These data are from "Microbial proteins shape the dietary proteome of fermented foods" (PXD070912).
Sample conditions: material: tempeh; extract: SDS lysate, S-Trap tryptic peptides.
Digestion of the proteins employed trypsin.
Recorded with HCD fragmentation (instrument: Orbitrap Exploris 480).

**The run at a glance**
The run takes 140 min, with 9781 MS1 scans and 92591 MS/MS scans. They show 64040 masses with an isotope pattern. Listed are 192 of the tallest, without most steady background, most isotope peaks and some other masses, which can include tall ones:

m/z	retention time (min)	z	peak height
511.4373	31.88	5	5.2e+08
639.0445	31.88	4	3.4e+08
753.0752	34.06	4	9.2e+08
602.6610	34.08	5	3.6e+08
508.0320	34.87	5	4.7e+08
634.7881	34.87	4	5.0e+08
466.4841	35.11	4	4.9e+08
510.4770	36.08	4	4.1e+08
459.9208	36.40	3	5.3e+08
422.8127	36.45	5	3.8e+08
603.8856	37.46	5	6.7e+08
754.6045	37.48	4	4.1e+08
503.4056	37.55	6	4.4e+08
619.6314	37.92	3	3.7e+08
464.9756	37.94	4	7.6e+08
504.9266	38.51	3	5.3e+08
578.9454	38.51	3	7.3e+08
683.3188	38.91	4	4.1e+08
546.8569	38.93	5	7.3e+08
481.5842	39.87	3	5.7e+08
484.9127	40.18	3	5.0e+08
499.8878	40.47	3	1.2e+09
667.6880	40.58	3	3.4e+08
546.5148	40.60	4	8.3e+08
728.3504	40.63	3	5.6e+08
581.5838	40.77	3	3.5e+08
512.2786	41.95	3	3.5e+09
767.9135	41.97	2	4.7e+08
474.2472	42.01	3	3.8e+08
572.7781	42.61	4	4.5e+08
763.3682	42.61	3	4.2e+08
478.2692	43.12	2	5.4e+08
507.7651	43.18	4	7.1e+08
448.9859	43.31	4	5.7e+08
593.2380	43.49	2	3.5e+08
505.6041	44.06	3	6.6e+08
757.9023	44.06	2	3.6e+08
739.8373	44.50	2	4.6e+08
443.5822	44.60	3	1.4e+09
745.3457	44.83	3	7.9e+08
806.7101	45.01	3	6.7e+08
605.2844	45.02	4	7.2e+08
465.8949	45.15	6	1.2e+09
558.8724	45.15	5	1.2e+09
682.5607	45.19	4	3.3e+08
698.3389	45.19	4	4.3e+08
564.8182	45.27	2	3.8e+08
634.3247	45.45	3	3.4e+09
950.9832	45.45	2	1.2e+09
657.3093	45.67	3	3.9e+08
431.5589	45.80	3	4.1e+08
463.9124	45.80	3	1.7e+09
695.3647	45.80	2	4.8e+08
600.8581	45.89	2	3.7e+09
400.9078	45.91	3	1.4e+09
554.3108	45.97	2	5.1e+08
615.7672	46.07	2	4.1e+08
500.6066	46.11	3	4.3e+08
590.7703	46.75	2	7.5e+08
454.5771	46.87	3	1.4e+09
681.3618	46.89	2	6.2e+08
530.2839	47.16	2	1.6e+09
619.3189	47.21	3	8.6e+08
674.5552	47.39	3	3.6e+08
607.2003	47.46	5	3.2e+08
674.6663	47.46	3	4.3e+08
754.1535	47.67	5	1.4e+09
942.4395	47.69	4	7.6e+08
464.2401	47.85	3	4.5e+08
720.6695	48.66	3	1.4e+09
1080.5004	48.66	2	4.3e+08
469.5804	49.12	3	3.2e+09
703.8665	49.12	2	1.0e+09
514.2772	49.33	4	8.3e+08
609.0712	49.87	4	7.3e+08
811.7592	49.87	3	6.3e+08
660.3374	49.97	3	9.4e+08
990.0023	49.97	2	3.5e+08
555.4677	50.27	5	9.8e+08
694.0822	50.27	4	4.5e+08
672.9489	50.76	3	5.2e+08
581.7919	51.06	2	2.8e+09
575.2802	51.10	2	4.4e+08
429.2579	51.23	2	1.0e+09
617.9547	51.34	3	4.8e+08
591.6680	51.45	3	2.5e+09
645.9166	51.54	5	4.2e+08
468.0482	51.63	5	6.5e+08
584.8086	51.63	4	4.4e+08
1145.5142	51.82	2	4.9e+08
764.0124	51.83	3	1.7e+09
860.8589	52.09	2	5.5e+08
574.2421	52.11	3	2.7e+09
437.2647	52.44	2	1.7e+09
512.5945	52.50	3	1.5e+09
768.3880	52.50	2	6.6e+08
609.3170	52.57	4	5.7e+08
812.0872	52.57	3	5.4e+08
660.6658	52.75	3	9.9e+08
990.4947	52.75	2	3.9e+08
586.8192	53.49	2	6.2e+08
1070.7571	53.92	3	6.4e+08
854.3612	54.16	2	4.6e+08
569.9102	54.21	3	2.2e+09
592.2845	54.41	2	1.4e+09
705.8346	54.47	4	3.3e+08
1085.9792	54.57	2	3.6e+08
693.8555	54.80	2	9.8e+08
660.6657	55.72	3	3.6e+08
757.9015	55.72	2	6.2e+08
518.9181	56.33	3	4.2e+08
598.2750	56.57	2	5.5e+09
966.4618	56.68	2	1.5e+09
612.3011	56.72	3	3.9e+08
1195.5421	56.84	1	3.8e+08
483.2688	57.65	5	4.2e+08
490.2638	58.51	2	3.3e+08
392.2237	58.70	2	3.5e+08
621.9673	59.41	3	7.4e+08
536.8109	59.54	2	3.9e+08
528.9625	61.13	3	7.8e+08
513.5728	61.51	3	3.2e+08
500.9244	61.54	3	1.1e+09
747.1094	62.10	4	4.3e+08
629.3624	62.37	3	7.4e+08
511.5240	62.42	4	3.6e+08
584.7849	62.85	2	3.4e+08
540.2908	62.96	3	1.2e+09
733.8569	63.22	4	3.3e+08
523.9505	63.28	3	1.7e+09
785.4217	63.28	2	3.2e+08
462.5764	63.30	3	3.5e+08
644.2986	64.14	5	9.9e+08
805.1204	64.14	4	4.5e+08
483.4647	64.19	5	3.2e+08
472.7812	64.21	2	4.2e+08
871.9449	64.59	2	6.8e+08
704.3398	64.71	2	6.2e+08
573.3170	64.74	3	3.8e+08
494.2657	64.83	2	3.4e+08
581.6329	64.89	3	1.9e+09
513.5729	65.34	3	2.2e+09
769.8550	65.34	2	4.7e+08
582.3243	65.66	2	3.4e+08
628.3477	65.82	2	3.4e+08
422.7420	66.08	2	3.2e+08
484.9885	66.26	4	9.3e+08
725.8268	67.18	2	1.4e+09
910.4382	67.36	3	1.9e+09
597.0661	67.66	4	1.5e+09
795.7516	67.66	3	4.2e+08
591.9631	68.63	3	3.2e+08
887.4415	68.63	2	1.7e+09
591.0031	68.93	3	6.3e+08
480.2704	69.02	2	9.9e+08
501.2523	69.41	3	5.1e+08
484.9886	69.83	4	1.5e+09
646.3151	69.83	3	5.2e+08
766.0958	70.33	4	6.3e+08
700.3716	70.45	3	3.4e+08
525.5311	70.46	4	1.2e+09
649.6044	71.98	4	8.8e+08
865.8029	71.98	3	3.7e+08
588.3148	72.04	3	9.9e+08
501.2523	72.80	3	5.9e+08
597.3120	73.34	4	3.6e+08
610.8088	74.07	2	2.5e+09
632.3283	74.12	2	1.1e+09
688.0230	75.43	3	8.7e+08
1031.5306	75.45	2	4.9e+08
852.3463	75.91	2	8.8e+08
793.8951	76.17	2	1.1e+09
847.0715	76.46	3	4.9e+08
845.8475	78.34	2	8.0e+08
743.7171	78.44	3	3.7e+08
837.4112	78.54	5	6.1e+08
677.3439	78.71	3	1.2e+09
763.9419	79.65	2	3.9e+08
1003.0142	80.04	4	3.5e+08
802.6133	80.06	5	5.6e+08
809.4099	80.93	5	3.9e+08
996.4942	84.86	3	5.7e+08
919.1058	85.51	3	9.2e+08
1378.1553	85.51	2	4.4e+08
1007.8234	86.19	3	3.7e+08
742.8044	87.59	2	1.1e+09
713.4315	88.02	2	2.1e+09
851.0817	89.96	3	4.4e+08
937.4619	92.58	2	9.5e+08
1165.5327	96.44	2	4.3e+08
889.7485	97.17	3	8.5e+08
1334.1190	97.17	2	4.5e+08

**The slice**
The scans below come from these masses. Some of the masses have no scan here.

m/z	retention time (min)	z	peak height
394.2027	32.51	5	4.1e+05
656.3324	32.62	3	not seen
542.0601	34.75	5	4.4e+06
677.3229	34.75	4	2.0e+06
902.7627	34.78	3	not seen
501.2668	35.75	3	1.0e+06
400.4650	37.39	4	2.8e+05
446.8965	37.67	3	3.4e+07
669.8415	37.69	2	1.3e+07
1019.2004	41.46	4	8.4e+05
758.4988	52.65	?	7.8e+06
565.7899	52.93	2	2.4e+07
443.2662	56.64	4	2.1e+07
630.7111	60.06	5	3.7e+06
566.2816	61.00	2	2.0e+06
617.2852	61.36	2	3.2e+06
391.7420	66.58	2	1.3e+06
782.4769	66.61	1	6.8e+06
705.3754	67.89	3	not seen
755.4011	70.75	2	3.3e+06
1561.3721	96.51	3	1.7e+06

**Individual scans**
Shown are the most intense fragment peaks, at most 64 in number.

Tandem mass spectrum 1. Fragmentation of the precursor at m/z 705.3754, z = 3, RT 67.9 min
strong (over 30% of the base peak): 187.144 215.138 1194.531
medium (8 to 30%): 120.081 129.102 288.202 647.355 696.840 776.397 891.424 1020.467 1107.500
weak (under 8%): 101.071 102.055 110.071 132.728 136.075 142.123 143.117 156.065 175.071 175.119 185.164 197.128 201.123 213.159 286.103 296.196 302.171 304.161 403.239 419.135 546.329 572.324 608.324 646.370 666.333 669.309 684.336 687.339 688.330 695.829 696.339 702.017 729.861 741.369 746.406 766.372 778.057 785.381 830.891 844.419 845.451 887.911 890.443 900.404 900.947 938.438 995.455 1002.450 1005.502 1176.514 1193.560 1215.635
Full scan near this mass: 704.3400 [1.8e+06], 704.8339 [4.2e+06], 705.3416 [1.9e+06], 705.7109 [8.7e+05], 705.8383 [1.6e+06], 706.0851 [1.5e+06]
Putative IDs:
  ITVITQGADPIC(cam)VAEDGKVK - strong, 90%
Matched peaks:
m/z 187.144: a2
m/z 215.138: b2
m/z 129.102: y1-H2O
m/z 844.419: y16++
m/z 296.196: b3-H2O
m/z 101.071: imm Q
m/z 1005.502: y9
m/z 102.055: imm E
m/z 1215.635: y11
m/z 197.128: b2-H2O
m/z 746.406: y7
m/z 608.324: y11++
m/z 729.861: y14++
m/z 900.947: y17++
m/z 546.329: y5
m/z 785.381: y15-NH3++

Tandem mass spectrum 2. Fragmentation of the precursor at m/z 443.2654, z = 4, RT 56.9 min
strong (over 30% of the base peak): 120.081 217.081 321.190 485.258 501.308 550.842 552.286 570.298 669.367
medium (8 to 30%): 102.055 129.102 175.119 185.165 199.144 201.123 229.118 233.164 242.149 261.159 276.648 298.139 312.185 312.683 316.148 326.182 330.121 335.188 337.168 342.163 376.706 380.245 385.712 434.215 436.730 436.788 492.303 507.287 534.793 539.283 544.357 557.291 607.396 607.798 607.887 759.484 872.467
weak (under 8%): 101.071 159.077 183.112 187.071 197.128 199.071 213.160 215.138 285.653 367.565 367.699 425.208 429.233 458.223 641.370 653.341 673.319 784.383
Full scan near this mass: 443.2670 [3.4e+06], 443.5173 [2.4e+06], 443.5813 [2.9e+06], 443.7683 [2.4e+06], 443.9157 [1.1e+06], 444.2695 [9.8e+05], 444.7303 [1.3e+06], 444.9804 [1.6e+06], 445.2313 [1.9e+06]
Putative IDs:
  LQESVIVEISKKQIR - very strong, 99%
Matched peaks:
m/z 550.842: y9++
m/z 501.308: y8++
m/z 492.303: y8-H2O++
m/z 436.788: y7++
m/z 759.484: y6
m/z 380.245: y6++
m/z 242.149: b2
m/z 539.283: b5-H2O
m/z 544.357: y4
m/z 102.055: imm E
m/z 557.291: b5
m/z 298.139: internal-ESV-H2O
m/z 175.119: y1
m/z 316.148: internal-ESV
m/z 101.071: imm Q
m/z 458.223: b4
m/z 653.341: b6-NH3
m/z 367.565: y9+++
m/z 429.233: internal-ESVI

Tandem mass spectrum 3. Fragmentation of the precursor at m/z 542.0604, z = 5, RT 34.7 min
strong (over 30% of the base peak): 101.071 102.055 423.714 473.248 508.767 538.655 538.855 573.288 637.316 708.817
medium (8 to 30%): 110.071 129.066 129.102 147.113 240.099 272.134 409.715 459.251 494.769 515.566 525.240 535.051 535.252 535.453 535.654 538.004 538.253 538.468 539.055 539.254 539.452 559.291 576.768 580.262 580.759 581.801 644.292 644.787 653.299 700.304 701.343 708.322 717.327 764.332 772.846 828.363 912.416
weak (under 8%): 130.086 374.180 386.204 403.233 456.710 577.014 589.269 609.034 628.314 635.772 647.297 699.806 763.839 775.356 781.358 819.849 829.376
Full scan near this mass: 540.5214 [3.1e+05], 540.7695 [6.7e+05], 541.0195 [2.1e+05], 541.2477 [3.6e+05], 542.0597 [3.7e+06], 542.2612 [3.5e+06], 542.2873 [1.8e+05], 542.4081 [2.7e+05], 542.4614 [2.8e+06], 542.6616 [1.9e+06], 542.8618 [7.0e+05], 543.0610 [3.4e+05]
Putative IDs:
  RDRDFGVVAEQQQQHHQEDQQK - very strong, 99%
Matched peaks:
m/z 508.767: b9++
m/z 573.288: b10++
m/z 473.248: b8++
m/z 423.714: b7++
m/z 101.071: imm Q
m/z 538.855: parent-NH3^5 13C
m/z 708.817: y11-NH3++
m/z 102.055: imm E
m/z 637.316: b11++
m/z 538.655: parent-NH3^5
m/z 539.055: parent-NH3^5 13C2
m/z 644.787: y10-NH3++
m/z 129.102: y1-H2O
m/z 772.846: y12-NH3++
m/z 717.327: y11++
m/z 539.254: parent-NH3^5 13C3
m/z 653.299: y10++
m/z 580.759: y9-NH3++
m/z 644.292: y10-H2O++
m/z 525.240: y8++
m/z 272.134: b2
m/z 708.322: y11-H2O++
m/z 147.113: y1
m/z 912.416: y7
m/z 110.071: imm H
m/z 701.343: b12++
m/z 580.262: y9-H2O++
m/z 589.269: y9++
m/z 781.358: y12++
m/z 374.180: b6++
m/z 775.356: y6
m/z 130.086: y1-NH3
m/z 647.297: y5
m/z 386.204: y3-NH3
m/z 403.233: y3
m/z 628.314: b11-H2O++
m/z 456.710: y7++

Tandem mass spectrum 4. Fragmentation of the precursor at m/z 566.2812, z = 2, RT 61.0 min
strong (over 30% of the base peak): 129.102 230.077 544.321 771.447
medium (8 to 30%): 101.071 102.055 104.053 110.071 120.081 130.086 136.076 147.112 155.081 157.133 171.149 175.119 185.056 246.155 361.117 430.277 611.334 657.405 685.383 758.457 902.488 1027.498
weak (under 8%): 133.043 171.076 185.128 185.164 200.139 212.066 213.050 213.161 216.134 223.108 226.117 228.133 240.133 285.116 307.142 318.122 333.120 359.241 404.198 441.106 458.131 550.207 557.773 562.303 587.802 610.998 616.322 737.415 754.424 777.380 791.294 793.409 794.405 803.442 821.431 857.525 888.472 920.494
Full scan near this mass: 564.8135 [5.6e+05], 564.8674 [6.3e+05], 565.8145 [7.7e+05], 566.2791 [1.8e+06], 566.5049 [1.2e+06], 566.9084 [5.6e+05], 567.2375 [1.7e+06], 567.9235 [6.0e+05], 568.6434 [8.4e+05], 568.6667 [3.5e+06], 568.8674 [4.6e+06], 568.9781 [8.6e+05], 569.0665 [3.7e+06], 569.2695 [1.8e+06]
Putative IDs:
  N(deam)NMNINALAR - weak, 60%
  NN(deam)MNINALAR - weak, 40%
The peaks do not settle the modification site.
Matched peaks for the first candidate:
m/z 771.447: y7
m/z 544.321: y5
m/z 230.077: b2
m/z 657.405: y6
m/z 175.119: y1
m/z 902.488: y8
m/z 104.053: imm M
m/z 430.277: y4
m/z 246.155: y2
m/z 361.117: b3
m/z 359.241: y3
m/z 754.424: y7-NH3
m/z 458.131: b4-NH3
m/z 333.120: a3
m/z 212.066: b2-H2O
m/z 557.773: parent-NH3++
m/z 213.050: b2-NH3

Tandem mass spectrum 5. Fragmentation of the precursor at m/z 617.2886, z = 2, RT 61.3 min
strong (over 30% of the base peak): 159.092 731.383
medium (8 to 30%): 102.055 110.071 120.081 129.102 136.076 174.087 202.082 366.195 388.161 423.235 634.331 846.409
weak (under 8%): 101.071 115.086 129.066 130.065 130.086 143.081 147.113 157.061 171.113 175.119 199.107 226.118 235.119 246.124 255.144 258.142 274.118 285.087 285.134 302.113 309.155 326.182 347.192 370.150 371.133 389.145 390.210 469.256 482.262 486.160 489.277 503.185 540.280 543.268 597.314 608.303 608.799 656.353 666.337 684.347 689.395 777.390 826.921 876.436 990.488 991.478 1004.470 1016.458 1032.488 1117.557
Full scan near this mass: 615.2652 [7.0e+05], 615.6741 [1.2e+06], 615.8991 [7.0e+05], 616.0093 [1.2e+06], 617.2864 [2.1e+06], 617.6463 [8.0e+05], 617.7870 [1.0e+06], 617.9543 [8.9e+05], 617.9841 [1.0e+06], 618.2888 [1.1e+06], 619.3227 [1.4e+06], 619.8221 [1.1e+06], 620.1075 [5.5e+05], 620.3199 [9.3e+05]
Putative IDs:
  NSWDPPNPHIG - very strong, 99%
Matched peaks:
m/z 731.383: y7
m/z 159.092: imm W
m/z 202.082: b2
m/z 366.195: y7++
m/z 174.087: a2
m/z 110.071: imm H
m/z 846.409: y8
m/z 423.235: y4
m/z 634.331: y6
m/z 388.161: b3
m/z 656.353: internal-PPNPHI
m/z 543.268: internal-PPNPH
m/z 370.150: b3-H2O
m/z 309.155: y6-NH3++
m/z 171.113: y2-H2O
m/z 389.145: internal-SWD
m/z 302.113: internal-WD
m/z 235.119: internal-PH
m/z 1032.488: y9
m/z 371.133: b3-NH3
m/z 274.118: internal-SW
m/z 503.185: b4
m/z 486.160: b4-NH3
m/z 326.182: y3
m/z 246.124: internal-SW-CO

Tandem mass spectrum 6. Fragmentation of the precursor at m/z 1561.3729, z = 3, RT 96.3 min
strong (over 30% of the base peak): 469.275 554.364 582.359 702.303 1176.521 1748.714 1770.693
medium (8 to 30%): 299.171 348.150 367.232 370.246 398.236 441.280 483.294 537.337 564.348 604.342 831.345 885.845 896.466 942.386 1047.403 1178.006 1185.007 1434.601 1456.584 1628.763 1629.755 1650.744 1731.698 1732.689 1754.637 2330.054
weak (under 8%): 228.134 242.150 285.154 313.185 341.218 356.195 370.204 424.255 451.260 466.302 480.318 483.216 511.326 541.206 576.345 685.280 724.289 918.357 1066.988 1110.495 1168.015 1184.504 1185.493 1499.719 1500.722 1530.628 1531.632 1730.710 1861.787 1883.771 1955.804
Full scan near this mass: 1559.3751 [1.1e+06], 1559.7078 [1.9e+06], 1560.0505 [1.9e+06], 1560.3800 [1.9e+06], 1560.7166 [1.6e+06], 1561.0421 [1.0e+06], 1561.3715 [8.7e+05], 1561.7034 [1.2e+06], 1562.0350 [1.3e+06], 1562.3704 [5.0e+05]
Putative IDs: no reliable match

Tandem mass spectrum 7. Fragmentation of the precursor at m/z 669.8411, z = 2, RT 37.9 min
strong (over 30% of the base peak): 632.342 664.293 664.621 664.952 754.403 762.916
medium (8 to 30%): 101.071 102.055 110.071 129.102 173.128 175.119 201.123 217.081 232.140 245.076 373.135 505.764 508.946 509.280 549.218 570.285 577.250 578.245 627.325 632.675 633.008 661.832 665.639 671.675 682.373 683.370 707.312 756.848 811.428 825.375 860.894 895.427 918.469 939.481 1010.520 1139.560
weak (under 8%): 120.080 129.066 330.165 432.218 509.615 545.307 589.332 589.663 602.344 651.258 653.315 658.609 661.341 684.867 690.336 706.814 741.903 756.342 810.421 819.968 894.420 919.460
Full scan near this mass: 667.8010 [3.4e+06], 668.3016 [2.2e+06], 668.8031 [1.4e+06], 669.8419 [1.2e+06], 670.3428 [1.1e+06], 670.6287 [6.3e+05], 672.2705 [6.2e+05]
Putative IDs:
  SLEAQQHLAEGR - strong, 90%
Matched peaks:
m/z 175.119: y1
m/z 101.071: imm Q
m/z 173.128: a2
m/z 201.123: b2
m/z 110.071: imm H
m/z 102.055: imm E
m/z 232.140: y2
m/z 330.165: b3
m/z 810.421: y7
m/z 432.218: y4
m/z 545.307: y5

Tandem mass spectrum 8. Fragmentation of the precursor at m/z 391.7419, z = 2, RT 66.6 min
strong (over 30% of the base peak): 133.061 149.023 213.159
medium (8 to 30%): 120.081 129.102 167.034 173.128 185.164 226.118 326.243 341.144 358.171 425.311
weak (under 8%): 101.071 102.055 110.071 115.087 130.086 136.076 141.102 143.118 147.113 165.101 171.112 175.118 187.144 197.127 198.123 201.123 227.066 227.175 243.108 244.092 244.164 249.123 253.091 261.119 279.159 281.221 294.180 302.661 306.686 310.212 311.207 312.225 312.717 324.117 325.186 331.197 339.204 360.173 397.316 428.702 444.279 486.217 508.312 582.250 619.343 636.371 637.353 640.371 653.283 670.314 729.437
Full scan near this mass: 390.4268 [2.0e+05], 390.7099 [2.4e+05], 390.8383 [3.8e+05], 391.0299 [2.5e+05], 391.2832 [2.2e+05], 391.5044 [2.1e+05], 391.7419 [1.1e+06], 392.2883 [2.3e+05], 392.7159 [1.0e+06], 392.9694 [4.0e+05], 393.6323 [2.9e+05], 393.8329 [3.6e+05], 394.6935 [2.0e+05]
Putative IDs:
  VLIVPQN - strong, 95%
Matched peaks:
m/z 213.159: b2
m/z 133.061: y1
m/z 358.171: y3
m/z 326.243: b3
m/z 185.164: a2
m/z 341.144: y3-NH3
m/z 425.311: b4
m/z 101.071: imm Q
m/z 397.316: a4
m/z 244.092: y2-NH3
m/z 325.186: internal-VPQ
m/z 261.119: y2
m/z 310.212: internal-IVP
m/z 243.108: y2-H2O

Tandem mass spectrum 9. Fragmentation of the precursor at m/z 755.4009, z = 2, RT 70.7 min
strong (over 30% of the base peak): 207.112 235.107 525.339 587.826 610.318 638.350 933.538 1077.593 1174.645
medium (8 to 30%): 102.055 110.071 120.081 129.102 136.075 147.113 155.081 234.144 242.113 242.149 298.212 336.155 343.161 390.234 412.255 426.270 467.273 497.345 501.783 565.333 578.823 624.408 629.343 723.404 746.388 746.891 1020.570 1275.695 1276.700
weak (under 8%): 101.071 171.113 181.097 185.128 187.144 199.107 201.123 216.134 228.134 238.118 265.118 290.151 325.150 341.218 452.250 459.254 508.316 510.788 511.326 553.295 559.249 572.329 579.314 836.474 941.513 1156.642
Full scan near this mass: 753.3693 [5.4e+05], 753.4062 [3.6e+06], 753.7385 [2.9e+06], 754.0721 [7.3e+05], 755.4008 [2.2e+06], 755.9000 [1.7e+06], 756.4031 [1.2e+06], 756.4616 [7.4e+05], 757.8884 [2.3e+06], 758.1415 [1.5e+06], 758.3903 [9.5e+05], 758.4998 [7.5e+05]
Putative IDs:
  AYTPGSPLIGYGVSK - very strong, 99%
Matched peaks:
m/z 587.826: y12++
m/z 1174.645: y12
m/z 235.107: b2
m/z 933.538: y9
m/z 207.112: a2
m/z 610.318: y6
m/z 638.350: y13++
m/z 1077.593: y11
m/z 336.155: b3
m/z 242.113: internal-PGS
m/z 129.102: y1-H2O
m/z 629.343: y13-H2O++
m/z 136.075: imm Y
m/z 723.404: y7
m/z 1020.570: y10
m/z 234.144: y2
m/z 155.081: internal-PG
m/z 501.783: y10-H2O++
m/z 746.891: parent-NH3++
m/z 390.234: y4
m/z 746.388: parent-H2O++
m/z 147.113: y1
m/z 565.333: internal-PGSPLI
m/z 467.273: y9++
m/z 343.161: internal-TPGS
m/z 578.823: y12-H2O++
m/z 1276.700: y13 13C
m/z 1275.695: y13
m/z 579.314: y12-NH3++
m/z 553.295: y5
m/z 452.250: internal-PGSPL
m/z 181.097: internal-TP-H2O
m/z 510.788: y10++
m/z 265.118: internal-YT
m/z 559.249: b6-H2O
m/z 216.134: y2-H2O
m/z 171.113: internal-IG
m/z 1156.642: y12-H2O
m/z 199.107: internal-TP

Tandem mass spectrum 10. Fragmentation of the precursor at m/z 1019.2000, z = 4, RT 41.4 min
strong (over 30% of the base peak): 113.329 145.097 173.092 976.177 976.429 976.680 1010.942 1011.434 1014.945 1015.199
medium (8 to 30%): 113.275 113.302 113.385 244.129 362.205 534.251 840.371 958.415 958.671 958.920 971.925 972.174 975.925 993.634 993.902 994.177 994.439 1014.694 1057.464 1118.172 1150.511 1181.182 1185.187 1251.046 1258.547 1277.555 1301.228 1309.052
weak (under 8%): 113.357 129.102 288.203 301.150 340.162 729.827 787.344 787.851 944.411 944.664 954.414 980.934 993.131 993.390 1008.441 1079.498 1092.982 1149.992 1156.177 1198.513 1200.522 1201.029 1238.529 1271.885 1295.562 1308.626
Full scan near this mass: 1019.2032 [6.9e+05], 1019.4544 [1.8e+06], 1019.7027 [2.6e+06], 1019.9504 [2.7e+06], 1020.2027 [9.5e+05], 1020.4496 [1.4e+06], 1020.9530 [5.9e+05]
Putative IDs:
  TAAGGYSDDINKQHDTTNAYGVDTGRQHSSGGYDGDTNK - strong, 90%
Matched peaks:
m/z 976.680: y37++++ 13C2
m/z 976.429: y37++++ 13C
m/z 173.092: b2
m/z 1015.199: parent-NH3++++ 13C
m/z 145.097: a2
m/z 976.177: y37++++
m/z 1014.945: parent-NH3++++
m/z 958.920: y36++++ 13C2
m/z 958.671: y36++++ 13C
m/z 1185.187: y33+++
m/z 1301.228: y37+++
m/z 840.371: y16++
m/z 1277.555: y36+++
m/z 534.251: y5
m/z 1057.464: y20++
m/z 244.129: b3
m/z 975.925: y19++
m/z 362.205: y3
m/z 958.415: y36++++
m/z 1251.046: y24++
m/z 971.925: b19-H2O++
m/z 1014.694: parent-H2O++++
m/z 1258.547: y35+++
m/z 1201.029: y23++ 13C
m/z 787.851: b15++ 13C
m/z 787.344: b15++
m/z 1156.177: y32+++
m/z 1271.885: b37+++
m/z 1092.982: y21++
m/z 301.150: b4
m/z 129.102: y1-H2O
m/z 980.934: b19++
m/z 340.162: b5-H2O
m/z 729.827: b14++
m/z 1149.992: y22++
m/z 1079.498: y30+++
m/z 1200.522: y23++

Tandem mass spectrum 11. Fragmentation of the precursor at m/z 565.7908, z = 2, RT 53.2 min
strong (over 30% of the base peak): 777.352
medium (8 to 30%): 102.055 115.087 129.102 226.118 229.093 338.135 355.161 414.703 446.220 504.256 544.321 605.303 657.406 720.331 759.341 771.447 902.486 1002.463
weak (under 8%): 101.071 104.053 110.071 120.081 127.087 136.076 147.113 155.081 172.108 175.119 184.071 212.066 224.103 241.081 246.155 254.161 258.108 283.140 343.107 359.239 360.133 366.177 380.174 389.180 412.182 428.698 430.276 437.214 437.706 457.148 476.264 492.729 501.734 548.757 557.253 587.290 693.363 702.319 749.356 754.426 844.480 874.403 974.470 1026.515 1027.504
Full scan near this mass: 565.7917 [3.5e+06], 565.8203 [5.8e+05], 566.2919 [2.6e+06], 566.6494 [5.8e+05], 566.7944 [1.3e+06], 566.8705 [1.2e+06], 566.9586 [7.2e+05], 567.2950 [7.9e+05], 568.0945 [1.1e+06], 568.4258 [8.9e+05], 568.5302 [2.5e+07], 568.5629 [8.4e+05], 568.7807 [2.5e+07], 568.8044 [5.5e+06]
Putative IDs:
  NNMNINALAR - very strong, 99%
Matched peaks:
m/z 771.447: y7
m/z 902.486: y8
m/z 229.093: b2
m/z 544.321: y5
m/z 657.406: y6
m/z 212.066: b2-NH3
m/z 175.119: y1
m/z 430.276: y4
m/z 104.053: imm M
m/z 360.133: b3
m/z 343.107: b3-NH3
m/z 246.155: y2
m/z 359.239: y3
m/z 754.426: y7-NH3
m/z 457.148: b4-NH3

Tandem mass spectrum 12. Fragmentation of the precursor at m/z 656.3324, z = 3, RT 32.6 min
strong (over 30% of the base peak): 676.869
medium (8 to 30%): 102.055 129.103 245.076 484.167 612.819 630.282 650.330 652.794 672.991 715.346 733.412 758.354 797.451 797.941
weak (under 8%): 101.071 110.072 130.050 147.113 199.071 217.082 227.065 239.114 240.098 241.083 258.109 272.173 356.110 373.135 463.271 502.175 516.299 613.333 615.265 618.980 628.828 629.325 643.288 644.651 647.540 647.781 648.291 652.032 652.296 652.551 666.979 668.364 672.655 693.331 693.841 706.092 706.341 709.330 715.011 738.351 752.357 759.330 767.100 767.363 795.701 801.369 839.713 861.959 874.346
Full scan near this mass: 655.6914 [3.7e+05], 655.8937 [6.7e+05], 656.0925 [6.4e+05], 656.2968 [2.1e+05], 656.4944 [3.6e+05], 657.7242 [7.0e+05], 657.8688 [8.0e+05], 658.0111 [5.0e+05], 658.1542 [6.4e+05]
Putative IDs:
  EDEQIPSHPPRRPSHGK - strong, 90%
Matched peaks:
m/z 676.869: y12++
m/z 102.055: a1
m/z 733.412: y13++
m/z 129.103: y1-H2O
m/z 245.076: b2
m/z 484.167: b4-H2O
m/z 797.451: y14++
m/z 650.330: parent-H2O+++
m/z 502.175: b4
m/z 227.065: b2-H2O
m/z 110.072: imm H
m/z 356.110: b3-H2O
m/z 861.959: y15++
m/z 258.109: internal-EQ
m/z 217.082: a2
m/z 516.299: y9++
m/z 101.071: imm Q
m/z 373.135: internal-DEQ
m/z 668.364: y12-NH3++
m/z 240.098: internal-EQ-H2O
m/z 147.113: y1
m/z 615.265: b5

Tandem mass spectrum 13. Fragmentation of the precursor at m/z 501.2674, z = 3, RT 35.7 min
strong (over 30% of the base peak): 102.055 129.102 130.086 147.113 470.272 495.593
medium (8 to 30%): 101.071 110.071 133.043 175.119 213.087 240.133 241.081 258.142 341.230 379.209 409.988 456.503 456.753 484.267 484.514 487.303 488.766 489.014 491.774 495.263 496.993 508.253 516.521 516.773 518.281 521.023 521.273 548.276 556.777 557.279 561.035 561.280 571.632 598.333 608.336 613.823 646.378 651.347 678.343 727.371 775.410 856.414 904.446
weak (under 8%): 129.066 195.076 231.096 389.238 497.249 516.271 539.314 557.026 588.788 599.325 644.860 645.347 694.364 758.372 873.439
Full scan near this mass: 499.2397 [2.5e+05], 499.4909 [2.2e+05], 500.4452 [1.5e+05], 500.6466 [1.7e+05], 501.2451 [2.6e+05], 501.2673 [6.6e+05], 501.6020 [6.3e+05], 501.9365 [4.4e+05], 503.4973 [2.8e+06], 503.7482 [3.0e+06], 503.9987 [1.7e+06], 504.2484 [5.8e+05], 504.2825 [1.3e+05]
Putative IDs:
  RLAEQEEKELEK - very strong, 99%
Matched peaks:
m/z 129.102: y1-H2O
m/z 102.055: imm E
m/z 147.113: y1
m/z 495.593: parent-NH3+++
m/z 470.272: b4
m/z 130.086: y1-NH3
m/z 727.371: b6
m/z 557.279: b9++
m/z 856.414: b7
m/z 598.333: b5
m/z 101.071: imm Q
m/z 341.230: b3
m/z 518.281: y4
m/z 775.410: y6
m/z 678.343: b11++
m/z 495.263: parent-H2O+++
m/z 548.276: b9-H2O++
m/z 646.378: y5
m/z 613.823: b10++
m/z 379.209: y6-H2O++
m/z 258.142: y2-H2O
m/z 508.253: y8-NH3++
m/z 389.238: y3

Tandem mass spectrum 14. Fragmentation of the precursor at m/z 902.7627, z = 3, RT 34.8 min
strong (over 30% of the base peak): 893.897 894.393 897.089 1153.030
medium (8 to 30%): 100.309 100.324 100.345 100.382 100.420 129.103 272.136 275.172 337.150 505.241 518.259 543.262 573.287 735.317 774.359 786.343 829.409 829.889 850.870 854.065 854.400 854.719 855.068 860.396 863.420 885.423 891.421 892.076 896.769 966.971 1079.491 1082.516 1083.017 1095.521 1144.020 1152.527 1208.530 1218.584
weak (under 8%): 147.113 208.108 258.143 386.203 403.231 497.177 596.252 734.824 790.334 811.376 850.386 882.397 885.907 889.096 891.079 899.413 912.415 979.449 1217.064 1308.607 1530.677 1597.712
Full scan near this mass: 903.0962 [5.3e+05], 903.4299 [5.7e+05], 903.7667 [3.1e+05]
The same neutral mass as scan 3, in a different charge state and at about the same time. Shared peaks include that scan's b2, b10++, y1, y3 and y7.
Putative IDs:
  RDRDFGVVAEQQQQHHQEDQQK - strong, 90%
Matched peaks:
m/z 897.089: parent-NH3+++
m/z 894.393: y7-H2O
m/z 1153.030: b19++ 13C
m/z 896.769: parent-H2O+++
m/z 1083.017: y18++ 13C
m/z 1152.527: b19++
m/z 829.409: b14++
m/z 272.136: b2
m/z 275.172: y2
m/z 129.103: y1-H2O
m/z 518.259: y4
m/z 337.150: b5-NH3++
m/z 1144.020: b19-NH3++
m/z 573.287: b10++
m/z 1082.516: y18++
m/z 543.262: b4
m/z 912.415: y7
m/z 403.231: y3
m/z 258.143: y2-NH3
m/z 386.203: y3-NH3
m/z 147.113: y1

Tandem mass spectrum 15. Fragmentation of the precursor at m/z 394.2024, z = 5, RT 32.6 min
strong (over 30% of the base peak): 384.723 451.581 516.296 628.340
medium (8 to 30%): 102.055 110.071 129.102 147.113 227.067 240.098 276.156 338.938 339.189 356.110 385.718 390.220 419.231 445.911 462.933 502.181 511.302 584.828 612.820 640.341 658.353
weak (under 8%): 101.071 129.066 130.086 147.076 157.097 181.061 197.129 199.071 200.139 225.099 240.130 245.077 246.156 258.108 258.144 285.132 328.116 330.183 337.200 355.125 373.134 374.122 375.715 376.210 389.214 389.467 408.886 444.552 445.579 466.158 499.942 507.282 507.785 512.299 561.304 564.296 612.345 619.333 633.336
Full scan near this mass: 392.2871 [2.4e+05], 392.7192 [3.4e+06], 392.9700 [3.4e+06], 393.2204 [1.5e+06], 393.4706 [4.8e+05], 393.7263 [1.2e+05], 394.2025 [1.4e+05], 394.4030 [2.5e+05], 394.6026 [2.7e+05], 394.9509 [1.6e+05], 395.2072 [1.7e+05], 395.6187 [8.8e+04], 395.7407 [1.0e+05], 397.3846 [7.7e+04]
Same neutral mass as scan 12, in a different charge state and at about the same time. Shared peaks include that scan's b2, b4, y1 and y9++.
Putative IDs:
  EDEQIPSHPPRRPSHGK - very strong, 99%
Matched peaks:
m/z 451.581: y12+++
m/z 628.340: y11++
m/z 516.296: y9++
m/z 129.102: y1-H2O
m/z 110.071: imm H
m/z 584.828: y10++
m/z 147.113: y1
m/z 419.231: y11+++
m/z 390.220: y10+++
m/z 240.098: internal-EQ-H2O
m/z 502.181: b4
m/z 102.055: a1
m/z 227.067: b2-H2O
m/z 356.110: b3-H2O
m/z 130.086: y1-NH3
m/z 258.108: internal-EQ
m/z 101.071: imm Q
m/z 373.134: internal-DEQ
m/z 507.785: y9-NH3++
m/z 245.077: b2
m/z 225.099: internal-SH
m/z 355.125: internal-DEQ-H2O
m/z 619.333: y11-H2O++
m/z 374.122: b3

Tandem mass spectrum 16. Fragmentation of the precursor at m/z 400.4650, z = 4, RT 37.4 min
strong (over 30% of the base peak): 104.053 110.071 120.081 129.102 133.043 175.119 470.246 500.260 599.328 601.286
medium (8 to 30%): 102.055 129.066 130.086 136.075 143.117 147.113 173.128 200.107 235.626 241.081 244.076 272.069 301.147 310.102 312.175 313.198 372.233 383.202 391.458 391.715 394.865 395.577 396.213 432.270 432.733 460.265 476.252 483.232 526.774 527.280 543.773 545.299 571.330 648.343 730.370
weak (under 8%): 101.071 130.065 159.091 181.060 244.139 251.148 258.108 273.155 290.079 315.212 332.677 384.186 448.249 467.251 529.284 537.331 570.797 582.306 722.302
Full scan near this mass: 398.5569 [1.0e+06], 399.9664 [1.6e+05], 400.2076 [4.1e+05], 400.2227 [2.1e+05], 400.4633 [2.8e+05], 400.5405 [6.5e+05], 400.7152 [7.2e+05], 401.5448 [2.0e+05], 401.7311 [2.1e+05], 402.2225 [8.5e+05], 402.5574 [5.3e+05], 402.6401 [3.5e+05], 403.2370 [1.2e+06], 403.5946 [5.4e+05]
Putative IDs:
  RVGFSTSSLHSHGVK - very strong, 99%
Matched peaks:
m/z 129.102: y1-H2O
m/z 120.081: b2-NH3++
m/z 110.071: imm H
m/z 476.252: y9++
m/z 313.198: b3
m/z 147.113: y1
m/z 460.265: b4
m/z 130.086: y1-NH3
m/z 648.343: b6
m/z 527.280: y10++ 13C
m/z 526.774: y10++
m/z 432.733: y8++
m/z 432.270: a4
m/z 396.213: parent-NH3++++
m/z 332.677: y6++
m/z 467.251: y9-H2O++
m/z 529.284: b5-H2O

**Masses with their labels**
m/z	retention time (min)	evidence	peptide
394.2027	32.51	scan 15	EDEQIPSHPPRRPSHGK
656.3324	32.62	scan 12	EDEQIPSHPPRRPSHGK
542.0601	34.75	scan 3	RDRDFGVVAEQQQQHHQEDQQK
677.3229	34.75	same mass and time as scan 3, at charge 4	RDRDFGVVAEQQQQHHQEDQQK
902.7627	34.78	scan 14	RDRDFGVVAEQQQQHHQEDQQK
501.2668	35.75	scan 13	RLAEQEEKELEK
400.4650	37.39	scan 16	RVGFSTSSLHSHGVK
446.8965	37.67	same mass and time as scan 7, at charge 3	SLEAQQHLAEGR
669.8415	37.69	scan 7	SLEAQQHLAEGR
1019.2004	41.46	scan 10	TAAGGYSDDINKQHDTTNAYGVDTGRQHSSGGYDGDTNK
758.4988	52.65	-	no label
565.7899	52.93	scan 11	NNMNINALAR
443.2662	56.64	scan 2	LQESVIVEISKKQIR
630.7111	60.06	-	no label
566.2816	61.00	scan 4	N(deam)NMNINALAR (site uncertain)
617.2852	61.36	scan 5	NSWDPPNPHIG
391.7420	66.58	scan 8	VLIVPQN
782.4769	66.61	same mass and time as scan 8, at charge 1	VLIVPQN
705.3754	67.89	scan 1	ITVITQGADPIC(cam)VAEDGKVK
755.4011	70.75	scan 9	AYTPGSPLIGYGVSK
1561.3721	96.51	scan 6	no label